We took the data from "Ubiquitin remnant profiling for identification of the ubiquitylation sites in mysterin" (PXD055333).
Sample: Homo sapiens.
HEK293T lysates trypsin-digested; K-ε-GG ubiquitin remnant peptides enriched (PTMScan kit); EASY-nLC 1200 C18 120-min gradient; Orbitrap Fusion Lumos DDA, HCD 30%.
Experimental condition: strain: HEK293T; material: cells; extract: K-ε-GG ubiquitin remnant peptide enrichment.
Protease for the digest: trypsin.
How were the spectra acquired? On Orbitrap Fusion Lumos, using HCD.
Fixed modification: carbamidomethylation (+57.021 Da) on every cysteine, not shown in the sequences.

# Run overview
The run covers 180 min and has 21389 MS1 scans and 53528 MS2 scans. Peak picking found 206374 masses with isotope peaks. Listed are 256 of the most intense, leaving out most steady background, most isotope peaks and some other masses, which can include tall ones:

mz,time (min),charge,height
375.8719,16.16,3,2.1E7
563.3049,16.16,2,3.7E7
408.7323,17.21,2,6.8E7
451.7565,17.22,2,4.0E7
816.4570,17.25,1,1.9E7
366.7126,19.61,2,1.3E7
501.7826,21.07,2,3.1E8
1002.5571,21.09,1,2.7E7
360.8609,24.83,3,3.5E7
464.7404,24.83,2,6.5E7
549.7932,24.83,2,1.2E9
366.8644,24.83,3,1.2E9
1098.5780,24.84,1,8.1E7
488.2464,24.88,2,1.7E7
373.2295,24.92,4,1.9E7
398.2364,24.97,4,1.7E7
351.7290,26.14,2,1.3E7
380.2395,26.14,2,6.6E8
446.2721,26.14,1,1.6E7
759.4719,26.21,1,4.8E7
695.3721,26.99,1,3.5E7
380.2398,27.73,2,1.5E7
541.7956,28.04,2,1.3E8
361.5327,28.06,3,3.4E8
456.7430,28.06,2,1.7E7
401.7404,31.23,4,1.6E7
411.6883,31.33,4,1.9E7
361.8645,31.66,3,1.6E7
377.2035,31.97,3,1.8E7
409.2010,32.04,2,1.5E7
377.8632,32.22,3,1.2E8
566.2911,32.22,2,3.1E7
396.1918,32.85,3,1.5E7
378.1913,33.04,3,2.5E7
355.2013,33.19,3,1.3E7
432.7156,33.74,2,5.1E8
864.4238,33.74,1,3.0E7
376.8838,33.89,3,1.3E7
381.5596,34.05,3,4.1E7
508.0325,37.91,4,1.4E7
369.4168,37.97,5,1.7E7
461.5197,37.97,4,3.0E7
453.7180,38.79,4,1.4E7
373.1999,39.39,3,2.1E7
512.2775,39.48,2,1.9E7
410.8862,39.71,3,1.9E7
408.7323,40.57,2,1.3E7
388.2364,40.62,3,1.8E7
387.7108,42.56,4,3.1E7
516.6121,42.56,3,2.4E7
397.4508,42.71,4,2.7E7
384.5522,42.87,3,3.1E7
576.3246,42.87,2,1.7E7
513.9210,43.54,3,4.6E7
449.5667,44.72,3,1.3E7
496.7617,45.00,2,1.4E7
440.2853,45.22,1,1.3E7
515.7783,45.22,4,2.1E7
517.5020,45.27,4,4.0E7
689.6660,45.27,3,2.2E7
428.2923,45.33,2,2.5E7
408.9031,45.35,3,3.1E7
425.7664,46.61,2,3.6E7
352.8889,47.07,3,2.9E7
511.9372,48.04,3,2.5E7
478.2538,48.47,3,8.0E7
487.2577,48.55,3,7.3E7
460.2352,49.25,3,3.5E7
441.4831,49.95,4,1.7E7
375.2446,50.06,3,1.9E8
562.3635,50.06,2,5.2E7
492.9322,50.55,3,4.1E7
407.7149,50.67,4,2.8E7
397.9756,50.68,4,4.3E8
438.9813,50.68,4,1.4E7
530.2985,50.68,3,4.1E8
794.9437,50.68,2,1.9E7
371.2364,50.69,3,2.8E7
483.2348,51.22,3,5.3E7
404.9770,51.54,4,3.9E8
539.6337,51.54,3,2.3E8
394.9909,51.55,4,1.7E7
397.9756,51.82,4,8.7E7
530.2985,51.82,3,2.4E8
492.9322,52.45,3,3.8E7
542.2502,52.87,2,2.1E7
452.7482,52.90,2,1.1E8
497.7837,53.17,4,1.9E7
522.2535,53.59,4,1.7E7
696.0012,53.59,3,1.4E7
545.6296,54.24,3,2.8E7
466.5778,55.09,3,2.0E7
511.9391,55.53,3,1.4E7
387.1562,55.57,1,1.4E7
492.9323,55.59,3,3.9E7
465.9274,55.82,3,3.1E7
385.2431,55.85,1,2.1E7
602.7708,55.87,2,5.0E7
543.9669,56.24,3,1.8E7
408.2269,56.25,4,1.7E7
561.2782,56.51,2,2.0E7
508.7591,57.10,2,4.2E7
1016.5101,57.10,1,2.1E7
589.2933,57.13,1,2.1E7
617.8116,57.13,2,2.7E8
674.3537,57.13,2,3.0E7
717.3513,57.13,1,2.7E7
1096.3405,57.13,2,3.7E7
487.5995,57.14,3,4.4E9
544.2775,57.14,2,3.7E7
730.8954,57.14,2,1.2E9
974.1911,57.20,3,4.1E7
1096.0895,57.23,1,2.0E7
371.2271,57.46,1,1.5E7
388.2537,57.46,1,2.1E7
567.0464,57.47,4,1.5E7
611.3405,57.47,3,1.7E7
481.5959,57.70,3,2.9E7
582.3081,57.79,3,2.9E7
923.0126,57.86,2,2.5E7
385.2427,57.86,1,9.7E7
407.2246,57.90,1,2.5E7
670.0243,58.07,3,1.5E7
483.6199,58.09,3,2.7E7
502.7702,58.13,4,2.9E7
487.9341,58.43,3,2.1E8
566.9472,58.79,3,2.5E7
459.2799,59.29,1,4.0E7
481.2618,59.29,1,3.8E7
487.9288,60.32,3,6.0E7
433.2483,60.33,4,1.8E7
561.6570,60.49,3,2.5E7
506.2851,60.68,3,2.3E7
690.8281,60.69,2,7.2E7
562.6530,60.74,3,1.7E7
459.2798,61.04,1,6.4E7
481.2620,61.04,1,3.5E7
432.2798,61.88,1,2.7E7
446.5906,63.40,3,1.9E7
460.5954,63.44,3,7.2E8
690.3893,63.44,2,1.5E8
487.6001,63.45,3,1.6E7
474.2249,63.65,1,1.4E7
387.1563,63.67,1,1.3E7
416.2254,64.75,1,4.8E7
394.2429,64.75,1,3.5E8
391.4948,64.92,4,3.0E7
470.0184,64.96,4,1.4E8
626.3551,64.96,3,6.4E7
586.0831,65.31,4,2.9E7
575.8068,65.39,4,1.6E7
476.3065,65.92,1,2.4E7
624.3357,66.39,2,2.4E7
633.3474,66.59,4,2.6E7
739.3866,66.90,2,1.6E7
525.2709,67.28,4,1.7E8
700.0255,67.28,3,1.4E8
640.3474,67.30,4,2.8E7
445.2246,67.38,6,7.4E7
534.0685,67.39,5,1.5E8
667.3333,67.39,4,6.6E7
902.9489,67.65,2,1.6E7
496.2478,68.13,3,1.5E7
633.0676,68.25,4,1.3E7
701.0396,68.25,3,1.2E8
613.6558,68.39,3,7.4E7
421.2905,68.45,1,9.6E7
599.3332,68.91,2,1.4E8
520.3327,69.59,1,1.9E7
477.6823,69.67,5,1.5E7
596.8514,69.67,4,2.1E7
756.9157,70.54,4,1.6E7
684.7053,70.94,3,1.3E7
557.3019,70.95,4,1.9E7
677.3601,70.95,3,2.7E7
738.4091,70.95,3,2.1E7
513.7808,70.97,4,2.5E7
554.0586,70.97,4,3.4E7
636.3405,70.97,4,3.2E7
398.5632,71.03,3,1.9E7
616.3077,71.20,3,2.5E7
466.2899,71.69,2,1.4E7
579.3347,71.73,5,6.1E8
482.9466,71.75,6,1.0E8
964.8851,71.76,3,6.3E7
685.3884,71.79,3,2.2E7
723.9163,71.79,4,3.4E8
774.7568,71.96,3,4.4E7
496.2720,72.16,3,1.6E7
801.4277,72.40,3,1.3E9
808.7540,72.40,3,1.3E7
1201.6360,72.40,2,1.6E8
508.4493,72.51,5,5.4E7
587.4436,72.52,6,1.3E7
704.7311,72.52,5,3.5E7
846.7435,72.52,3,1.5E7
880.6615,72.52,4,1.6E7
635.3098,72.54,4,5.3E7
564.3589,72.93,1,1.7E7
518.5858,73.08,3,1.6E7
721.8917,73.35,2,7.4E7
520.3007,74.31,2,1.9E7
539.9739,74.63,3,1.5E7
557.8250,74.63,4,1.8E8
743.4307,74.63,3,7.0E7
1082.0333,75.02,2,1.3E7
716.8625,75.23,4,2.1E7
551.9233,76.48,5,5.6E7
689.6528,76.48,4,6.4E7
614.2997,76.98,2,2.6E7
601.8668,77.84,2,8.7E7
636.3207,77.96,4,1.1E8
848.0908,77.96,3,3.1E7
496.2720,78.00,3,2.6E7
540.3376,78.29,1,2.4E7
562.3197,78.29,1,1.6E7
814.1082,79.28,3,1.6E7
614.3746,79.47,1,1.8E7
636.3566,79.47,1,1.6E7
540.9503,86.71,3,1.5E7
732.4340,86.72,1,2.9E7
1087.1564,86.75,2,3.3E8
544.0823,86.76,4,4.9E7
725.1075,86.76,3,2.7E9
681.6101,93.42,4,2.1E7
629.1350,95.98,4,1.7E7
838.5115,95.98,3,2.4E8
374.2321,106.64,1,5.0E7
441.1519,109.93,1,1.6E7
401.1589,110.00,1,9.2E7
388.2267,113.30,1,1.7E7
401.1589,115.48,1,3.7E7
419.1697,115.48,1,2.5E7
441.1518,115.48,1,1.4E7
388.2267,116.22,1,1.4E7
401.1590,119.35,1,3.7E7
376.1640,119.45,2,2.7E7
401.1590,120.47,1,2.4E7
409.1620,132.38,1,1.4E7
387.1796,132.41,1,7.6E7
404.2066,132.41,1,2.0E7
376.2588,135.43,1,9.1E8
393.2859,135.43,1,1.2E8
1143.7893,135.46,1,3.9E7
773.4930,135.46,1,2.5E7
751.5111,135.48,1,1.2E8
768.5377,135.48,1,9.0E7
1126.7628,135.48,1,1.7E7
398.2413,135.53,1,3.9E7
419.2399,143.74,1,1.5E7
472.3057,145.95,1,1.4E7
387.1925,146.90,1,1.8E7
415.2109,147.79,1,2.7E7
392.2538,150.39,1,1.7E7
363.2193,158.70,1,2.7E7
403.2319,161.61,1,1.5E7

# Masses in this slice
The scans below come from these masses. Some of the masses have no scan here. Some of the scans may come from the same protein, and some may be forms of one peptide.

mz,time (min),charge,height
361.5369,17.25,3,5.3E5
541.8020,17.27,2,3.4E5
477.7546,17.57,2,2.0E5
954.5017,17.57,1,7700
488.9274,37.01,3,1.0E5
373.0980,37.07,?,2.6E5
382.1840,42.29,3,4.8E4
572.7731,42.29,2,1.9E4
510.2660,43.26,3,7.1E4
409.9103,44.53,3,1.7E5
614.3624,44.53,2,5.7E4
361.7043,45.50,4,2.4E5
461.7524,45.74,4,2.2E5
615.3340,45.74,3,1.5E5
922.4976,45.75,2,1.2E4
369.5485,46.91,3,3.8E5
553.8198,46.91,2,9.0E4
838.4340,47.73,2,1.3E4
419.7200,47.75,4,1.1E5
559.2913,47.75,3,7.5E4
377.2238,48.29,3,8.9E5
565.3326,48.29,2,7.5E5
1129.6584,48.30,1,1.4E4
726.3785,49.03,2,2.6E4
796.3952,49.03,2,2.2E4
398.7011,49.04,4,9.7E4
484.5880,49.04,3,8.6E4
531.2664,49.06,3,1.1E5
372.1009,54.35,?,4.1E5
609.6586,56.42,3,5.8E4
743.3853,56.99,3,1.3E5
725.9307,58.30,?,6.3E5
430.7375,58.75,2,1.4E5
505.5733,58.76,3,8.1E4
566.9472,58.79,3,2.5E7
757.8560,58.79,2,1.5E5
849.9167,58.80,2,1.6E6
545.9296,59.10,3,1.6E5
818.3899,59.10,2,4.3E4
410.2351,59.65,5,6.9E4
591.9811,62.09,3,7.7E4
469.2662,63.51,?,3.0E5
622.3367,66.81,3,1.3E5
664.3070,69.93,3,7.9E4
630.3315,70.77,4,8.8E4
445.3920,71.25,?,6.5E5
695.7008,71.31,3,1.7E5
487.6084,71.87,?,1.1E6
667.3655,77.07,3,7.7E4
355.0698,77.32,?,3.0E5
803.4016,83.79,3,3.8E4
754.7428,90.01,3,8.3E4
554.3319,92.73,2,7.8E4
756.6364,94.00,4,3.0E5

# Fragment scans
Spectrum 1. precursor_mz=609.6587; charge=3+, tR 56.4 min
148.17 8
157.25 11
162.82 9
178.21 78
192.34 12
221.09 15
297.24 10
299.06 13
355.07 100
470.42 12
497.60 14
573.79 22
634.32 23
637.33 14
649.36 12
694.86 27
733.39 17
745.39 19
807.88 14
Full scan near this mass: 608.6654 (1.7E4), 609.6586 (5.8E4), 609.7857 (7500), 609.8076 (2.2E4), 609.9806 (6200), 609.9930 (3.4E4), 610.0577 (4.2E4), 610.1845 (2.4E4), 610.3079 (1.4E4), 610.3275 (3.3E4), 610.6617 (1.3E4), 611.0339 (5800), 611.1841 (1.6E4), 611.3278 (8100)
Matches:
1. [Gln->pyro-Glu]-QILTK[GG]GEVQVSDKER | 90%
Source protein: Ribosome maturation protein SBDS (SBDS, Q9Y3A5)
Ion assignments: {"634.32": "y5", "733.39": "y6", "573.79": "y10 2+", "694.86": "y11 2+", "745.39": "y12 2+"}

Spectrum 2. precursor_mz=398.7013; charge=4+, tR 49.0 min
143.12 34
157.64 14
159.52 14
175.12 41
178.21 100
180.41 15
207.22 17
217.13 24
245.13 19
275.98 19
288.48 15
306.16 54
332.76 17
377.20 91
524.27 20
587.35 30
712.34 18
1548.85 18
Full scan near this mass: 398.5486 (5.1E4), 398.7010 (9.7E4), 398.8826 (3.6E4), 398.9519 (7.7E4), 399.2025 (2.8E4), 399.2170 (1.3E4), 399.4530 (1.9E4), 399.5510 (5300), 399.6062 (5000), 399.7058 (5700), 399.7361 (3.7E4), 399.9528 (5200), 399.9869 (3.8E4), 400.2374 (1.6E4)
Matches:
1. AGICHK[GG]VSTFAMR | 90%
Source protein: Acyl-coenzyme A thioesterase MBLAC2 (MBLAC2, Q68D91)
Ion assignments: {"175.12": "y1", "306.16": "y2", "377.20": "y3", "524.27": "y4", "712.34": "y6"}

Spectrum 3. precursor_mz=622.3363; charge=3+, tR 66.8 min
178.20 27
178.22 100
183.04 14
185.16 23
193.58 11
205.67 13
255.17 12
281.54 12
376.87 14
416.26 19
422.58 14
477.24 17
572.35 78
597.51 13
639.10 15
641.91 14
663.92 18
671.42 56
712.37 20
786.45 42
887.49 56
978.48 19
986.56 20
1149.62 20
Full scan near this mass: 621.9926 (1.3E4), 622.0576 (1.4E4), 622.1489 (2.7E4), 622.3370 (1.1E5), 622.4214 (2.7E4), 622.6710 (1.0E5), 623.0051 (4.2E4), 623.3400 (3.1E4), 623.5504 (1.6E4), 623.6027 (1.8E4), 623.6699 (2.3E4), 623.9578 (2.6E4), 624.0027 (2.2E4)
Matches:
1. ITQMK[GG]YVTDVGVLQR | 99%
Source protein: Cell division control protein 45 homolog (CDC45, O75419)
Ion assignments: {"416.26": "y3", "572.35": "y5", "671.42": "y6", "786.45": "y7", "887.49": "y8", "986.56": "y9", "1149.62": "y10"}

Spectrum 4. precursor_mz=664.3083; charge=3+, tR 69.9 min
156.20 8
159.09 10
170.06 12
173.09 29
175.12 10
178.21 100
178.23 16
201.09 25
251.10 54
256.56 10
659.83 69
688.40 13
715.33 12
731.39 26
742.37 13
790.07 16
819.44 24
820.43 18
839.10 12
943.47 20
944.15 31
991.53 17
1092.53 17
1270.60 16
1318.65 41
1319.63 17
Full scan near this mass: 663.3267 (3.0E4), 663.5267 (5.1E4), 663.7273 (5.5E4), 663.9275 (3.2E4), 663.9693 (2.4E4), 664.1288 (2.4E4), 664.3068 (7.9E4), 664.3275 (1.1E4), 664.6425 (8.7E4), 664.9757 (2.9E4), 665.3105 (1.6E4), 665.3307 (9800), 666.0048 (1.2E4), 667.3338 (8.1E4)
Matches:
1. AEEDVEPECIMEK[GG]VAK | 80%
2. AEEDVEPECIMEKVAK[GG] | 10%
Source protein: Drebrin-like protein (DBNL, Q9UJU6)
Ion assignments, taking the likeliest candidate: {"688.40": "y5", "819.44": "y6", "1318.65": "y10", "659.83": "y10 2+", "201.09": "b2", "173.09": "a2"}

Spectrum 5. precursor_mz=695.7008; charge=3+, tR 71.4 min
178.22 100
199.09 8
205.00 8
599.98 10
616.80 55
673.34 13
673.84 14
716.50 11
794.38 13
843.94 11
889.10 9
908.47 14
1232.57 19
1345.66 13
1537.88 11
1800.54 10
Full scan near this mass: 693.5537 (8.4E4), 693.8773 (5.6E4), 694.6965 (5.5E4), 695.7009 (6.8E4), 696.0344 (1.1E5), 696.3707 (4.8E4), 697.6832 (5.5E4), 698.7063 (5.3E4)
Matches:
1. GLVEK[GG]VLPGHFNTFGAER | 90%
Source protein: Acyl-coenzyme A thioesterase MBLAC2 (MBLAC2, Q68D91)
Ion assignments: {"794.38": "y7", "1232.57": "y11", "616.80": "y11 2+", "1345.66": "y12", "673.34": "y12 2+", "843.94": "y14 2+", "908.47": "y15 2+", "673.84": "y12 2+ isotope"}

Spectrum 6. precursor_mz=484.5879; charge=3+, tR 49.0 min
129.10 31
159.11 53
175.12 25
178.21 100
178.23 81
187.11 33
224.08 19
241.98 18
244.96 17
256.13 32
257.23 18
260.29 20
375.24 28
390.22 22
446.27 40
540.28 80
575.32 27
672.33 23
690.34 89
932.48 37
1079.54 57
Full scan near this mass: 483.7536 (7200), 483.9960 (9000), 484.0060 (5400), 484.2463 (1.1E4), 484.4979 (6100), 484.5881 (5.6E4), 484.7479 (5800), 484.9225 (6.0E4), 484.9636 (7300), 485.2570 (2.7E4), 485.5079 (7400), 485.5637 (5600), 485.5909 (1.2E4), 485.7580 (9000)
Matches:
1. VSSVFK[GG]DEATVR | 99%
Source protein: Ran GTPase-activating protein 1 (RANGAP1, P46060)
Ion assignments: {"175.12": "y1", "375.24": "y3", "446.27": "y4", "575.32": "y5", "690.34": "y6", "932.48": "y7", "1079.54": "y8", "540.28": "y8 2+", "187.11": "b2", "672.33": "y6-H2O", "256.13": "b3-H2O", "159.11": "a2", "390.22": "internal FK[GG]"}

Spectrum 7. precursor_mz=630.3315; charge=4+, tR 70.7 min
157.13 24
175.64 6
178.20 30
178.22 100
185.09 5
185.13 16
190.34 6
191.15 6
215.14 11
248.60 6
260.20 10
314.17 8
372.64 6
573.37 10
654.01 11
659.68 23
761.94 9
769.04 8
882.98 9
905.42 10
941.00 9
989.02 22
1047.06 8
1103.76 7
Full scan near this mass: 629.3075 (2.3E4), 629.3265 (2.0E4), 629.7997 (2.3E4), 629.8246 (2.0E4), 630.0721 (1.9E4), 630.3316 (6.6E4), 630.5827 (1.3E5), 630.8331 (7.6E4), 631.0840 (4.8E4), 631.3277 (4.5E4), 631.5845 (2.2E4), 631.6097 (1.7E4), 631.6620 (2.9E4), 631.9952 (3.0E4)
Matches:
1. ALELDPDNETYKSNLK[GG]IAELK | 50%
2. ALELDPDNETYK[GG]SNLKIAELK | 40%
Source protein: Small glutamine-rich tetratricopeptide repeat-containing protein alpha (SGTA, O43765)
Ion assignments, taking the likeliest candidate: {"260.20": "y2", "573.37": "y5", "882.98": "y14 2+", "989.02": "y16 2+", "659.68": "y16 3+", "185.13": "b2", "314.17": "b3", "157.13": "a2"}

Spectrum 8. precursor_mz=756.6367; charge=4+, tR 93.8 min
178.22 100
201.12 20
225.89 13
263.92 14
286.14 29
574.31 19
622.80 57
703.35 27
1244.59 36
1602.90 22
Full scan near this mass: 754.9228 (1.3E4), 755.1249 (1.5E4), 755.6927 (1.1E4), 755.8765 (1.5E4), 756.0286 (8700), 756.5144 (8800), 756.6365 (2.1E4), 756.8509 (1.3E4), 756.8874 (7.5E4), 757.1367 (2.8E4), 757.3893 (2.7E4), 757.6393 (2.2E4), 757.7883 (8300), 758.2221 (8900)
Matches:
1. GLDISNVK[GG]HVINFDLPSDIEEYVHR | 60%
Source protein: ATP-dependent RNA helicase DDX3X (DDX3X, O00571), if the peptide is right
Ion assignments: {"574.31": "y4", "703.35": "y5", "1244.59": "y10", "622.80": "y10 2+", "286.14": "b3", "201.12": "internal IS"}

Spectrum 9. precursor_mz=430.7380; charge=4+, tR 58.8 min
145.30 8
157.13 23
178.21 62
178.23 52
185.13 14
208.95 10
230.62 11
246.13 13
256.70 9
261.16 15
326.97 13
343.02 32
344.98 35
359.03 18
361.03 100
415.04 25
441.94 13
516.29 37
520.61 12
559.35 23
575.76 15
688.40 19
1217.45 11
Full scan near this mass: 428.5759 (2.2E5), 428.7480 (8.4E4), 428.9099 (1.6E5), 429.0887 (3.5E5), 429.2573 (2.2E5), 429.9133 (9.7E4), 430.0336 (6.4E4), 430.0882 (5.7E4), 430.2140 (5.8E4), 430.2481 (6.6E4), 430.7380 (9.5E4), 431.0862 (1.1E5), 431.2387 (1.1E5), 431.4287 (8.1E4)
Matches: unidentified

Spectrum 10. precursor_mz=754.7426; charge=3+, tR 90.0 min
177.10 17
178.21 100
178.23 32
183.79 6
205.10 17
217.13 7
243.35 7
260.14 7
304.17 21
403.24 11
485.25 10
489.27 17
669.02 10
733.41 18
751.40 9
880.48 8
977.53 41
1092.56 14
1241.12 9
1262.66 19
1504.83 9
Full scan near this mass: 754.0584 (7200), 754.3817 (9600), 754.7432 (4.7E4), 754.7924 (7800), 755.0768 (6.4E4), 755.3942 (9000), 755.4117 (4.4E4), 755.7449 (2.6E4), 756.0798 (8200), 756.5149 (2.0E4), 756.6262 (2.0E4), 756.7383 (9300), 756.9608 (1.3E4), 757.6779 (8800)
Matches:
1. GFVVINQK[GG]GIDPFSLDSLAK | 90%
Source protein: T-complex protein 1 subunit zeta-2 (CCT6B, Q92526)
Ion assignments: {"733.41": "y7", "880.48": "y8", "977.53": "y9", "489.27": "y9 2+", "1092.56": "y10", "1262.66": "y12", "1504.83": "y13", "205.10": "b2", "304.17": "b3", "403.24": "b4", "177.10": "a2", "485.25": "internal NQK[GG]"}

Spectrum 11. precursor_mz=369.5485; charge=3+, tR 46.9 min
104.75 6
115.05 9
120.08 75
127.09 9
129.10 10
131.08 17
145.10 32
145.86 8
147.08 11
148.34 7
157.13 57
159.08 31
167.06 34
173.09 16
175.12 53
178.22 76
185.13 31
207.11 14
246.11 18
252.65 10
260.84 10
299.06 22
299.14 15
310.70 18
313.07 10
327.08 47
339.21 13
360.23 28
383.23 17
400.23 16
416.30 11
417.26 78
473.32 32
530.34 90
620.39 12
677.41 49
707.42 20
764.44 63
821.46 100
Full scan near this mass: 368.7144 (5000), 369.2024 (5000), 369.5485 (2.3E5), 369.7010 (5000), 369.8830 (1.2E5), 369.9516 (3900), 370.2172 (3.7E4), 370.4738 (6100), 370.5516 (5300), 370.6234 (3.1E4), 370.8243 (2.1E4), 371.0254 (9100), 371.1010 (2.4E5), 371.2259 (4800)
Matches:
1. IATGSFLK[GG]R | 99%
Source protein: Bifunctional phosphoribosylaminoimidazole carboxylase/phosphoribosylaminoimidazole succinocarboxamide synthetase (PAICS, P22234)
Ion assignments: {"175.12": "y1", "417.26": "y2", "530.34": "y3", "677.41": "y4", "339.21": "y4 2+", "764.44": "y5", "821.46": "y6", "185.13": "b2", "400.23": "y2-NH3", "157.13": "a2", "131.08": "internal TG-CO", "145.10": "internal AT-CO", "159.08": "internal TG", "173.09": "internal AT", "246.11": "internal TGS", "120.08": "immonium F"}

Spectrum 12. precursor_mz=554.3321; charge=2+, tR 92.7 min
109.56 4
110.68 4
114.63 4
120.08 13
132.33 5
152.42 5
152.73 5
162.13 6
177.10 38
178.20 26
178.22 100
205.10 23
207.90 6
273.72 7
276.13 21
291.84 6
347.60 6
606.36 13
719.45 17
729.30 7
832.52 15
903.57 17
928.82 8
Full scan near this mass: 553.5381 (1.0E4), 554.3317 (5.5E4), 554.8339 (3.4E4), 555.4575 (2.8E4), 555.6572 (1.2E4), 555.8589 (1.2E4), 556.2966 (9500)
Matches:
1. GFALLNFVVK | 90%
Source protein: Procollagen-lysine,2-oxoglutarate 5-dioxygenase 2 (PLOD2, O00469)
Ion assignments: {"606.36": "y5", "719.45": "y6", "832.52": "y7", "903.57": "y8", "205.10": "b2", "276.13": "b3", "177.10": "a2", "120.08": "immonium F"}

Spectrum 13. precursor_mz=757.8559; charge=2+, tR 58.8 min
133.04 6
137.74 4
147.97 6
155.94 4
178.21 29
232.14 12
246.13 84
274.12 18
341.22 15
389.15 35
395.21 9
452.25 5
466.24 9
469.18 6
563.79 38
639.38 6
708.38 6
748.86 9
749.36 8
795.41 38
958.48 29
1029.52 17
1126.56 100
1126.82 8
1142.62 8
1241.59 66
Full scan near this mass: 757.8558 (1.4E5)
Matches:
1. CIDPAYSK[GG]AYGR | 99%
Source protein: Small glutamine-rich tetratricopeptide repeat-containing protein alpha (SGTA, O43765)
Ion assignments: {"232.14": "y2", "395.21": "y3", "466.24": "y4", "708.38": "y5", "795.41": "y6", "958.48": "y7", "1029.52": "y8", "1126.56": "y9", "563.79": "y9 2+", "1241.59": "y10", "274.12": "b2", "389.15": "b3", "133.04": "a1", "246.13": "a2"}

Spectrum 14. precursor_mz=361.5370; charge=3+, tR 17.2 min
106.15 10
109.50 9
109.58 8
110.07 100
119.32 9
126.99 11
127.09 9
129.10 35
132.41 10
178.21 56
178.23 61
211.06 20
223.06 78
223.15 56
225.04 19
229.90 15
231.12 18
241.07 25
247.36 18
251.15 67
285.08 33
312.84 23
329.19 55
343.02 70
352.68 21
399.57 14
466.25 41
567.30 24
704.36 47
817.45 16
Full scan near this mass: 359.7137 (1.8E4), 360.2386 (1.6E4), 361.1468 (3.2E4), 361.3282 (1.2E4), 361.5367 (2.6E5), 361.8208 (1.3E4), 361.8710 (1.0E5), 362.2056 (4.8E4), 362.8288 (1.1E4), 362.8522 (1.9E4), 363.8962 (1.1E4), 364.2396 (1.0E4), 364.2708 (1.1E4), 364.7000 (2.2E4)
Matches:
1. KHLHTHGPR | 99%
Source protein: Transcriptional repressor protein YY1 (YY1, P25490)
Ion assignments: {"329.19": "y3", "466.25": "y4", "567.30": "y5", "704.36": "y6", "352.68": "y6 2+", "817.45": "y7", "110.07": "immonium H"}

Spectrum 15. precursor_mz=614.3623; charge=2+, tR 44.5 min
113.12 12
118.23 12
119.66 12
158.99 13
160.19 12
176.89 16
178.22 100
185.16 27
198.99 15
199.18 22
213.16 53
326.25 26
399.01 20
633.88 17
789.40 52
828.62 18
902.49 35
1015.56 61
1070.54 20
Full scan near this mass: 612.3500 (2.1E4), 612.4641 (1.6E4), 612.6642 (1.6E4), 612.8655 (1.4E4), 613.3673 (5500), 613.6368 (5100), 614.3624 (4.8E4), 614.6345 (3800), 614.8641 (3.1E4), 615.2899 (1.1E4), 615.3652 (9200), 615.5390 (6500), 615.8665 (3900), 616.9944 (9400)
Matches:
1. LVLINK[GG]SGNR | 90%
Source protein: Catenin delta-1 (CTNND1, O60716)
Ion assignments: {"789.40": "y6", "902.49": "y7", "1015.56": "y8", "213.16": "b2", "326.25": "b3", "185.16": "a2"}

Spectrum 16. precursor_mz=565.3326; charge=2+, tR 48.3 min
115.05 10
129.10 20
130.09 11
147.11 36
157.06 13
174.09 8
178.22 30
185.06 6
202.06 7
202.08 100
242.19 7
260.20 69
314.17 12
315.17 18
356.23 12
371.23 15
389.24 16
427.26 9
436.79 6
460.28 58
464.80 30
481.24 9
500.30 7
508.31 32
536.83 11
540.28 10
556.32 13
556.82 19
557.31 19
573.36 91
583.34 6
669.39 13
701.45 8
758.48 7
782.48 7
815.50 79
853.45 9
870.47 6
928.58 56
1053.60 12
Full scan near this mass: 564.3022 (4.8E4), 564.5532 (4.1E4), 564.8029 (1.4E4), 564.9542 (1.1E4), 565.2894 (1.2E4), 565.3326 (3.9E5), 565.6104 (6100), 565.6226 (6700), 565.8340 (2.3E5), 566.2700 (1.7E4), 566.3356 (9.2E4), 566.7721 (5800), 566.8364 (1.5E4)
Matches:
1. SNLK[GG]IAELK | 99%
Source protein: Small glutamine-rich tetratricopeptide repeat-containing protein alpha (SGTA, O43765)
Ion assignments: {"147.11": "y1", "260.20": "y2", "389.24": "y3", "460.28": "y4", "573.36": "y5", "815.50": "y6", "928.58": "y7", "464.80": "y7 2+", "202.08": "b2", "315.17": "b3", "557.31": "b4", "870.47": "b7", "129.10": "y1-H2O", "130.09": "y1-NH3", "242.19": "y2-H2O", "371.23": "y3-H2O", "185.06": "b2-NH3", "540.28": "b4-NH3", "853.45": "b7-NH3", "174.09": "a2", "556.32": "precursor-H2O 2+", "556.82": "precursor-NH3 2+", "314.17": "internal IAE", "356.23": "internal LK[GG]"}

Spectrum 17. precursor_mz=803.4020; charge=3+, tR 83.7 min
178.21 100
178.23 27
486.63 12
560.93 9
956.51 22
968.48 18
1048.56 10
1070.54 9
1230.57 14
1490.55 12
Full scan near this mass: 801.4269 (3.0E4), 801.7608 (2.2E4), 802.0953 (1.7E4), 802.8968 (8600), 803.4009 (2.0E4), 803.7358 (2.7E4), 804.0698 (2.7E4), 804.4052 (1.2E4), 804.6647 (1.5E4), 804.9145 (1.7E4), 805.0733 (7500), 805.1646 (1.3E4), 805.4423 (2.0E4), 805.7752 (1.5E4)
Matches:
1. YK[GG]SVSAFAPICNPVLCPWGK | 60%
Source protein: S-formylglutathione hydrolase (ESD, P10768), if the peptide is right
Ion assignments: {"956.51": "y8", "1070.54": "y9", "1230.57": "y10", "968.48": "b8"}

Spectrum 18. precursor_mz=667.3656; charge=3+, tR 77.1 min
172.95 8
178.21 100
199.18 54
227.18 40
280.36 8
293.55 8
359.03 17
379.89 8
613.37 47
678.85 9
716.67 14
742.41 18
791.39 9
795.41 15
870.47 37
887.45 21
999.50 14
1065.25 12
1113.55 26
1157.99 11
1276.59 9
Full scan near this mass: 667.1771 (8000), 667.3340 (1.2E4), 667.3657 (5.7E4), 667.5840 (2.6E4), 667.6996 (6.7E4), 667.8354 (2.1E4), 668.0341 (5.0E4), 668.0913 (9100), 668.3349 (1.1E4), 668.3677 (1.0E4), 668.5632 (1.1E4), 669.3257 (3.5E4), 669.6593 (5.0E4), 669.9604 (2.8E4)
Matches:
1. LLLASFK[GG]NEGAEPDLIR | 90%
Source protein: Syntaxin-8 (STX8, Q9UNK0)
Ion assignments: {"613.37": "y5", "742.41": "y6", "870.47": "y8", "999.50": "y9", "1113.55": "y10", "795.41": "y13 2+", "887.45": "y15 2+", "227.18": "b2", "791.39": "b14-H2O 2+", "199.18": "a2"}

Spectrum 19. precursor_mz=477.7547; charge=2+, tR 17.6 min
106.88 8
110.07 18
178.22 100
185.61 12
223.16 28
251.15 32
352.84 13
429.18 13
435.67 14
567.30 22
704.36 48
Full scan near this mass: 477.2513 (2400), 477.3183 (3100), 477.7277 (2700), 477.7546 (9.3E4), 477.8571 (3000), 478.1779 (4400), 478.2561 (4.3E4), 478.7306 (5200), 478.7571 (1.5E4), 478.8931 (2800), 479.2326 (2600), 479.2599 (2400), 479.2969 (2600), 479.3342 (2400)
Matches:
1. HLHTHGPR | 90%
Source protein: Transcriptional repressor protein YY1 (YY1, P25490)
Ion assignments: {"567.30": "y5", "704.36": "y6", "251.15": "b2", "223.16": "a2", "110.07": "immonium H"}

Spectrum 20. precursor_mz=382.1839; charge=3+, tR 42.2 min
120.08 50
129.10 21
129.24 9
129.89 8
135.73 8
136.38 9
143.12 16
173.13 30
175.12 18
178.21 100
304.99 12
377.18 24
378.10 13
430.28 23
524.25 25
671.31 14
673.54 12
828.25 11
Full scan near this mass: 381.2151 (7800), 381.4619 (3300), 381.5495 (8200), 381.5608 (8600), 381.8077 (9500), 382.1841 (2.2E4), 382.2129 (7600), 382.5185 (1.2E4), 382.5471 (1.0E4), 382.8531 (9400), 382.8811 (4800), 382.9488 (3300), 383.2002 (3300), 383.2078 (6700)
Matches:
1. GK[GG]SSFFSDR | 99%
Source protein: ATP-dependent RNA helicase DDX3X (DDX3X, O00571)
Ion assignments: {"175.12": "y1", "377.18": "y3", "524.25": "y4", "671.31": "y5", "120.08": "immonium F"}

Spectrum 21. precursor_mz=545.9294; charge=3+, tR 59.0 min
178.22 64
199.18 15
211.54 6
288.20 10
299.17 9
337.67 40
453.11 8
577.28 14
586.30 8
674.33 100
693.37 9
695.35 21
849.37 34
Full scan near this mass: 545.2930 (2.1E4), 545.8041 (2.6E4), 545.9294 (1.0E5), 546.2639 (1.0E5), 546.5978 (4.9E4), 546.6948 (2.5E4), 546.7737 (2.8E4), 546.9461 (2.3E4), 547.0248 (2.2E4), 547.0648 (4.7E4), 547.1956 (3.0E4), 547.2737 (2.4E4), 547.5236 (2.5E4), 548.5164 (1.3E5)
Matches:
1. K[GG]ACGNFGIPCELR | 90%
Source protein: Bifunctional phosphoribosylaminoimidazole carboxylase/phosphoribosylaminoimidazole succinocarboxamide synthetase (PAICS, P22234)
Ion assignments: {"288.20": "y2", "577.28": "y4", "674.33": "y5", "337.67": "y5 2+", "849.37": "b7"}

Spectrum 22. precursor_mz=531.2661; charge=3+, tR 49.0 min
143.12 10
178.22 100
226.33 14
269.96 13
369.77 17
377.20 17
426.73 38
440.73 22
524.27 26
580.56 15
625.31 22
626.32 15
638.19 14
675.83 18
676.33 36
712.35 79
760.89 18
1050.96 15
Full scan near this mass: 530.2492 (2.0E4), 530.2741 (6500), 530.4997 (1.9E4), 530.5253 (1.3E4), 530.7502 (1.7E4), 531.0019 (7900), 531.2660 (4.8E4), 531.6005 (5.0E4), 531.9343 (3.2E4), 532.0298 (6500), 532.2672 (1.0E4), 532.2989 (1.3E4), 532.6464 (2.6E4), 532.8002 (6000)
The same neutral mass as scan 2, at another charge and at about the same time. The peaks in common include scan 2's y3, y4 and y6.
Matches:
1. AGICHK[GG]VSTFAMR | 99%
Source protein: Acyl-coenzyme A thioesterase MBLAC2 (MBLAC2, Q68D91)
Ion assignments: {"377.20": "y3", "524.27": "y4", "625.31": "y5", "712.35": "y6", "675.83": "y10 2+", "440.73": "b7 2+"}

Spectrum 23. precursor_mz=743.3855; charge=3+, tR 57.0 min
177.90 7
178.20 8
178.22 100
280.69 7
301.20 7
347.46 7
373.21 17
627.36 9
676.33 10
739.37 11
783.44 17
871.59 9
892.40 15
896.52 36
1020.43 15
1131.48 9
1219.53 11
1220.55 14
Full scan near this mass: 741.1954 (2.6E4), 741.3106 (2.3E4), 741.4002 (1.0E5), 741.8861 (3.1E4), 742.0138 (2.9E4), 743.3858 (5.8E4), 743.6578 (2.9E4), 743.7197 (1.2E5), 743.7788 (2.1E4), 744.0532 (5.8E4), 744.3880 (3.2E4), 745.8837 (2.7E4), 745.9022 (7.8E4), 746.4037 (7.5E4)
Matches:
1. LGPK[GG]SSVLIAQQTDTSDPEK | 90%
Source protein: Ran GTPase-activating protein 1 (RANGAP1, P46060)
Ion assignments: {"373.21": "y3", "676.33": "y6", "892.40": "y8", "1020.43": "y9", "1219.53": "y11", "783.44": "b7", "896.52": "b8", "1131.48": "y10-NH3"}

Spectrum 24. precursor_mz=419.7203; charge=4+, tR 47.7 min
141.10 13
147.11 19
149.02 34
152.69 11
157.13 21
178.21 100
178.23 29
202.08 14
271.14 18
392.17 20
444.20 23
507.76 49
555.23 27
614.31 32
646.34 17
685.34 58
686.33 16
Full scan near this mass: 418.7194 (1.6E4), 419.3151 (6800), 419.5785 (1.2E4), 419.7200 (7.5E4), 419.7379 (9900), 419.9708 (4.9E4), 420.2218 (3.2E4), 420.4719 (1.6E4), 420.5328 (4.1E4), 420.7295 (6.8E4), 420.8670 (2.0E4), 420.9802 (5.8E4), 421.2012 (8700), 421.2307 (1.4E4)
Matches:
1. LASNYISK[GG]AGICHK | 90%
Source protein: Acyl-coenzyme A thioesterase MBLAC2 (MBLAC2, Q68D91)
Ion assignments: {"147.11": "y1", "444.20": "y3", "614.31": "y5", "685.34": "y6", "507.76": "y8 2+", "157.13": "a2", "202.08": "internal SN"}

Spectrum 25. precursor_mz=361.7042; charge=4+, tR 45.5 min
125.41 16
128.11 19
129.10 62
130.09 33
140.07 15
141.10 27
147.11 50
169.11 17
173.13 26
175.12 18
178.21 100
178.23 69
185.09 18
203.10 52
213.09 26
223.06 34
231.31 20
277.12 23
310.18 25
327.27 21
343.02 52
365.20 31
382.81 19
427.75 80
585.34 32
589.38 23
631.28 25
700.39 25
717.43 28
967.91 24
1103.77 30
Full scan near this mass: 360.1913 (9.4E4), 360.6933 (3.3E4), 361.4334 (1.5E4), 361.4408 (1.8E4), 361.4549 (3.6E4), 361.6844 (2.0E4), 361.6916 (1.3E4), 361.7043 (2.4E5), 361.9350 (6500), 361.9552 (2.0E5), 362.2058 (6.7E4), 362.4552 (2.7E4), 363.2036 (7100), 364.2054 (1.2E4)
Matches: not identified

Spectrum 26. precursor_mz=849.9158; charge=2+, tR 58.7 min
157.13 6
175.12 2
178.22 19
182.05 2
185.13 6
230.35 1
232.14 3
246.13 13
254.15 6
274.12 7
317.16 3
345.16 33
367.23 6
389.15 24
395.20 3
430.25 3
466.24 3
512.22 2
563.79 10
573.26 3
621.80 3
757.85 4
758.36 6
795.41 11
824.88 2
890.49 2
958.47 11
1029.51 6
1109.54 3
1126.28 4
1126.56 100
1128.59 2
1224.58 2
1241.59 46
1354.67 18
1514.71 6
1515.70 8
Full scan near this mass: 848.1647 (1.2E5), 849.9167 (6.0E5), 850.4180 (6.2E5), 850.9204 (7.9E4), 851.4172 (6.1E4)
Against scan 13, the neutral mass is about 184.12 Da heavier. The two peak together, so the shorter may have broken off the longer in the ion source. Shared peaks include scan 13's y3, y4, y6, y7, y8, y9, y9 2+ and y10. Moved by the same mass: that scan's b3 to 573.26 (b5 here).
Matches:
1. AICIDPAYSK[GG]AYGR | 99%
Source protein: Small glutamine-rich tetratricopeptide repeat-containing protein alpha (SGTA, O43765)
Ion assignments: {"175.12": "y1", "232.14": "y2", "395.20": "y3", "466.24": "y4", "795.41": "y6", "958.47": "y7", "1029.51": "y8", "1126.56": "y9", "563.79": "y9 2+", "1241.59": "y10", "1354.67": "y11", "1514.71": "y12", "757.85": "y12 2+", "185.13": "b2", "345.16": "b3", "573.26": "b5", "1109.54": "y9-NH3", "157.13": "a2", "317.16": "a3", "246.13": "internal IC-CO", "274.12": "internal IC", "389.15": "internal CID", "758.36": "y12 2+ isotope"}

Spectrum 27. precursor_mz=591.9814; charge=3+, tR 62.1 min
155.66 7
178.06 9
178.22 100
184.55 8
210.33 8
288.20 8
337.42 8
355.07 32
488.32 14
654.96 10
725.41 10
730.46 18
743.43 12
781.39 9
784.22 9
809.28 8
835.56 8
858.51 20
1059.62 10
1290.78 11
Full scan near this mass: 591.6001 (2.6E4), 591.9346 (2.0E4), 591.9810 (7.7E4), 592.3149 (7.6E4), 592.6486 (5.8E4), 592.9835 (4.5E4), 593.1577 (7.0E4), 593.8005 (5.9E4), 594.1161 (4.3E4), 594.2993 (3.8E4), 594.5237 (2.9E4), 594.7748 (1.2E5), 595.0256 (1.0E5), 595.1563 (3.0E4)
Matches:
1. CQGNLETLQK[GG]TVLR | 90%
Source protein: General transcription and DNA repair factor IIH helicase subunit XPD (ERCC2, P18074)
Ion assignments: {"288.20": "y2", "488.32": "y4", "730.46": "y5", "858.51": "y6", "743.43": "y12 2+"}

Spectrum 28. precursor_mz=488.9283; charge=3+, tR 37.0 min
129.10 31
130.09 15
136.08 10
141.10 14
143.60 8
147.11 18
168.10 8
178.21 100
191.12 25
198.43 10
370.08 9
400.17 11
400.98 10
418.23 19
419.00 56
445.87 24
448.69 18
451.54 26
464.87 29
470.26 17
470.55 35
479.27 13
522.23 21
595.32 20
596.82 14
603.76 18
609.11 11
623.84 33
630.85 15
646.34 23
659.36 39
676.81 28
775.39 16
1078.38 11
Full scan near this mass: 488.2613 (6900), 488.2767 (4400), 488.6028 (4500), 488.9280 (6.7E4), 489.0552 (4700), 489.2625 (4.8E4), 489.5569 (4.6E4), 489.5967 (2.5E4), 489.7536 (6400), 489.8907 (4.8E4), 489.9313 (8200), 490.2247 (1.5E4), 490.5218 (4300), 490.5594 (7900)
Matches:
1. FAK[GG]TKEEVEAAK | 60%
2. FAKTK[GG]EEVEAAK | 40%
Source protein: UBX domain-containing protein 4 (UBXN4, Q92575)
Ion assignments, taking the likeliest candidate: {"147.11": "y1", "418.23": "y4", "646.34": "y6", "775.39": "y7", "623.84": "y10 2+", "659.36": "y11 2+", "129.10": "y1-H2O", "130.09": "y1-NH3", "191.12": "a2"}

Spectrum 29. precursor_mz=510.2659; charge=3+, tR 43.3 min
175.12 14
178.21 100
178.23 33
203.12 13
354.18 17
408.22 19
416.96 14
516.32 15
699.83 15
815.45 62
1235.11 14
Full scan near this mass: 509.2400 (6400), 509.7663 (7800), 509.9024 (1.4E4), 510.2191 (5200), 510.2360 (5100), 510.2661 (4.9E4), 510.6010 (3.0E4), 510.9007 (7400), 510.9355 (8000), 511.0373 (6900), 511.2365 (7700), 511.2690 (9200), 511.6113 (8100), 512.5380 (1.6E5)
Matches:
1. GGDGINSIGGGQK[GG]VR | 60%
Source protein: Procollagen-lysine,2-oxoglutarate 5-dioxygenase 2 (PLOD2, O00469), if the peptide is right
Ion assignments: {"175.12": "y1", "516.32": "y3", "815.45": "y7", "408.22": "y7 2+"}

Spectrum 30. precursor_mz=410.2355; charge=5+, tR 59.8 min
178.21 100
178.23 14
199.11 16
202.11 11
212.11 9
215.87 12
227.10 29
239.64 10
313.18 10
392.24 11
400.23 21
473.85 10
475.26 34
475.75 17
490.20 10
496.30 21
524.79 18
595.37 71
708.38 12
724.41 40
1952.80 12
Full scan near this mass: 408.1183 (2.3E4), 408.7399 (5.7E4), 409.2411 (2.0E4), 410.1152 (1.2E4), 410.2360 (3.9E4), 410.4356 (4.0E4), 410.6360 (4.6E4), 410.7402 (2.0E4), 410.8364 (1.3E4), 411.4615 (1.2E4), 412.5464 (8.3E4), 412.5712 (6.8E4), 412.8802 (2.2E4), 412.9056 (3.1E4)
Matches:
1. RALHFVFKVGNRFQTAR | 90%
Source protein: Glyoxalase domain-containing protein 4 (GLOD4, Q9HC38)
Ion assignments: {"475.26": "y4", "524.79": "y9 2+", "239.64": "b4 2+", "313.18": "b5 2+"}

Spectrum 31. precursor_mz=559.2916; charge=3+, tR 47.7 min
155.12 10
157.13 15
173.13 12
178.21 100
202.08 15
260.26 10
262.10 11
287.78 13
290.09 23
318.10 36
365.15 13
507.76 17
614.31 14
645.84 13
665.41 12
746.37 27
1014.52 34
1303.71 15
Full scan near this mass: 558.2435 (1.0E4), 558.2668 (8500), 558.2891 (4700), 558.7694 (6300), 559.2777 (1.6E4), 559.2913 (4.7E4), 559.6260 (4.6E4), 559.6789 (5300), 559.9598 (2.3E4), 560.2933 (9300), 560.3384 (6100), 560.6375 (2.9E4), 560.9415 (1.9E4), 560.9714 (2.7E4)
Matches:
1. LASNYISK[GG]AGICHK | 90%
Source protein: Acyl-coenzyme A thioesterase MBLAC2 (MBLAC2, Q68D91)
Ion assignments: {"614.31": "y5", "1014.52": "y8", "507.76": "y8 2+", "645.84": "y10 2+", "746.37": "y12 2+", "157.13": "a2"}

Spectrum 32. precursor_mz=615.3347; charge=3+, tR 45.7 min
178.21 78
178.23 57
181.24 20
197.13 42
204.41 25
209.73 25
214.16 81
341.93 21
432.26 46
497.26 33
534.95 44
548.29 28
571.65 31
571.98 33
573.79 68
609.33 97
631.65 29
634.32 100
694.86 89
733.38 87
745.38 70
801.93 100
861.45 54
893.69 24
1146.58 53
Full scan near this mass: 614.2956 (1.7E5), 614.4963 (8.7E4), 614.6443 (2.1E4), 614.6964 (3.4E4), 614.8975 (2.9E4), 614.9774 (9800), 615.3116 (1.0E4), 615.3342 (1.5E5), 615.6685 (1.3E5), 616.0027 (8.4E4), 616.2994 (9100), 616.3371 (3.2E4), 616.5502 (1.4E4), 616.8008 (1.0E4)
Relative to scan 1, this peptide measures about 17.03 Da heavier. Shared peaks include scan 1's y5, y6, y10 2+, y11 2+ and y12 2+.
Matches:
1. QILTK[GG]GEVQVSDKER | 99%
Source protein: Ribosome maturation protein SBDS (SBDS, Q9Y3A5)
Ion assignments: {"432.26": "y3", "634.32": "y5", "733.38": "y6", "861.45": "y7", "1146.58": "y10", "573.79": "y10 2+", "694.86": "y11 2+", "745.38": "y12 2+", "497.26": "y12 3+", "801.93": "y13 2+", "534.95": "y13 3+", "214.16": "a2", "609.33": "precursor-H2O 3+"}

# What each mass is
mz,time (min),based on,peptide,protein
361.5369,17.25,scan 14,KHLHTHGPR,YY1
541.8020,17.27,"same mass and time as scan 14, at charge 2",KHLHTHGPR,YY1
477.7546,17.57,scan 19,HLHTHGPR,YY1
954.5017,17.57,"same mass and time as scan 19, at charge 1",HLHTHGPR,YY1
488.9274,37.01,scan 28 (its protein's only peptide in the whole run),FAK[GG]TKEEVEAAK (site uncertain),UBXN4 (rests on one peptide)
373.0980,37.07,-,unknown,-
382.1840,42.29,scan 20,GK[GG]SSFFSDR,DDX3X
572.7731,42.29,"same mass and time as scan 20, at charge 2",GK[GG]SSFFSDR,DDX3X
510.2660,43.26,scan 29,GGDGINSIGGGQK[GG]VR (uncertain),"PLOD2, if the peptide is right"
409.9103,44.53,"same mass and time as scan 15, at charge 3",LVLINK[GG]SGNR,CTNND1
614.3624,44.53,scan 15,LVLINK[GG]SGNR,CTNND1
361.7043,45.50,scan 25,unknown,-
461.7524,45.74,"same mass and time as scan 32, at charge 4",QILTK[GG]GEVQVSDKER,SBDS
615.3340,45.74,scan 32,QILTK[GG]GEVQVSDKER,SBDS
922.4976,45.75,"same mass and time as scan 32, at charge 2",QILTK[GG]GEVQVSDKER,SBDS
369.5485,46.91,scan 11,IATGSFLK[GG]R,PAICS
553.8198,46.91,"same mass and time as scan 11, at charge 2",IATGSFLK[GG]R,PAICS
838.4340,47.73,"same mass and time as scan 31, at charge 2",LASNYISK[GG]AGICHK,MBLAC2
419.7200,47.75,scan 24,LASNYISK[GG]AGICHK,MBLAC2
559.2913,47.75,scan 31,LASNYISK[GG]AGICHK,MBLAC2
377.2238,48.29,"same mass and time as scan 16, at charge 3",SNLK[GG]IAELK,SGTA
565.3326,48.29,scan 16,SNLK[GG]IAELK,SGTA
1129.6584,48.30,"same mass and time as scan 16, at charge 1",SNLK[GG]IAELK,SGTA
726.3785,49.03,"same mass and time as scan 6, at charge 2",VSSVFK[GG]DEATVR,RANGAP1
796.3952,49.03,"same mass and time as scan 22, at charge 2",AGICHK[GG]VSTFAMR,MBLAC2
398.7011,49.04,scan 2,AGICHK[GG]VSTFAMR,MBLAC2
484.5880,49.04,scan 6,VSSVFK[GG]DEATVR,RANGAP1
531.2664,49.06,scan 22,AGICHK[GG]VSTFAMR,MBLAC2
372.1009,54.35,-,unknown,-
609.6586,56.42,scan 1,[Gln->pyro-Glu]-QILTK[GG]GEVQVSDKER,SBDS
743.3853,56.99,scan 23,LGPK[GG]SSVLIAQQTDTSDPEK,RANGAP1
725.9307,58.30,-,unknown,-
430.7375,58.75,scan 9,unknown,-
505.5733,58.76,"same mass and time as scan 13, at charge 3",CIDPAYSK[GG]AYGR,SGTA
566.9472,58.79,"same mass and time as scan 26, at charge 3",AICIDPAYSK[GG]AYGR,SGTA
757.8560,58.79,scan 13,CIDPAYSK[GG]AYGR,SGTA
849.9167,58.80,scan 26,AICIDPAYSK[GG]AYGR,SGTA
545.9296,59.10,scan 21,K[GG]ACGNFGIPCELR,PAICS
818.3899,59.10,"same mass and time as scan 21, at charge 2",K[GG]ACGNFGIPCELR,PAICS
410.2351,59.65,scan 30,RALHFVFKVGNRFQTAR,GLOD4
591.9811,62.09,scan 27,CQGNLETLQK[GG]TVLR,ERCC2
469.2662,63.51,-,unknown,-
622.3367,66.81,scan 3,ITQMK[GG]YVTDVGVLQR,CDC45
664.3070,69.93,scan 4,AEEDVEPECIMEK[GG]VAK (site uncertain),DBNL
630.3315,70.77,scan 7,ALELDPDNETYKSNLK[GG]IAELK (site uncertain),SGTA
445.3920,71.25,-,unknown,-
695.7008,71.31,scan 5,GLVEK[GG]VLPGHFNTFGAER,MBLAC2
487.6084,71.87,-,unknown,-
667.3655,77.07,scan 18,LLLASFK[GG]NEGAEPDLIR,STX8
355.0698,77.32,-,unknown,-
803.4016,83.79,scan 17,YK[GG]SVSAFAPICNPVLCPWGK (uncertain),"ESD, if the peptide is right"
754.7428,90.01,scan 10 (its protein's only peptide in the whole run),GFVVINQK[GG]GIDPFSLDSLAK,CCT6B (rests on one peptide)
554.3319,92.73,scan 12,GFALLNFVVK,PLOD2
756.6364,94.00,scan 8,GLDISNVK[GG]HVINFDLPSDIEEYVHR (uncertain),"DDX3X, if the peptide is right"

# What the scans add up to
- Scans 2, 5, 22, 24 and 31: 3 peptides of Acyl-coenzyme A thioesterase MBLAC2 (MBLAC2, Q68D91). These scans cover residues 222-239 and 243-263 of its 279 residues.
- Scans 6 and 23: 2 peptides of Ran GTPase-activating protein 1 (RANGAP1, P46060). These scans cover residues 449-468 and 476-487 of its 587 residues.
- Scans 7, 13, 16 and 26: 4 peptides of Small glutamine-rich tetratricopeptide repeat-containing protein alpha (SGTA, O43765). These scans cover residues 151-164 and 185-205 of its 313 residues.
- Scans 11 and 21: 2 peptides of Bifunctional phosphoribosylaminoimidazole carboxylase/phosphoribosylaminoimidazole succinocarboxamide synthetase (PAICS, P22234). These scans cover residues 103-111 and 286-298 of its 425 residues.
- Scans 14 and 19: 2 peptides of Transcriptional repressor protein YY1 (YY1, P25490). These scans cover residues 315-323 of its 414 residues.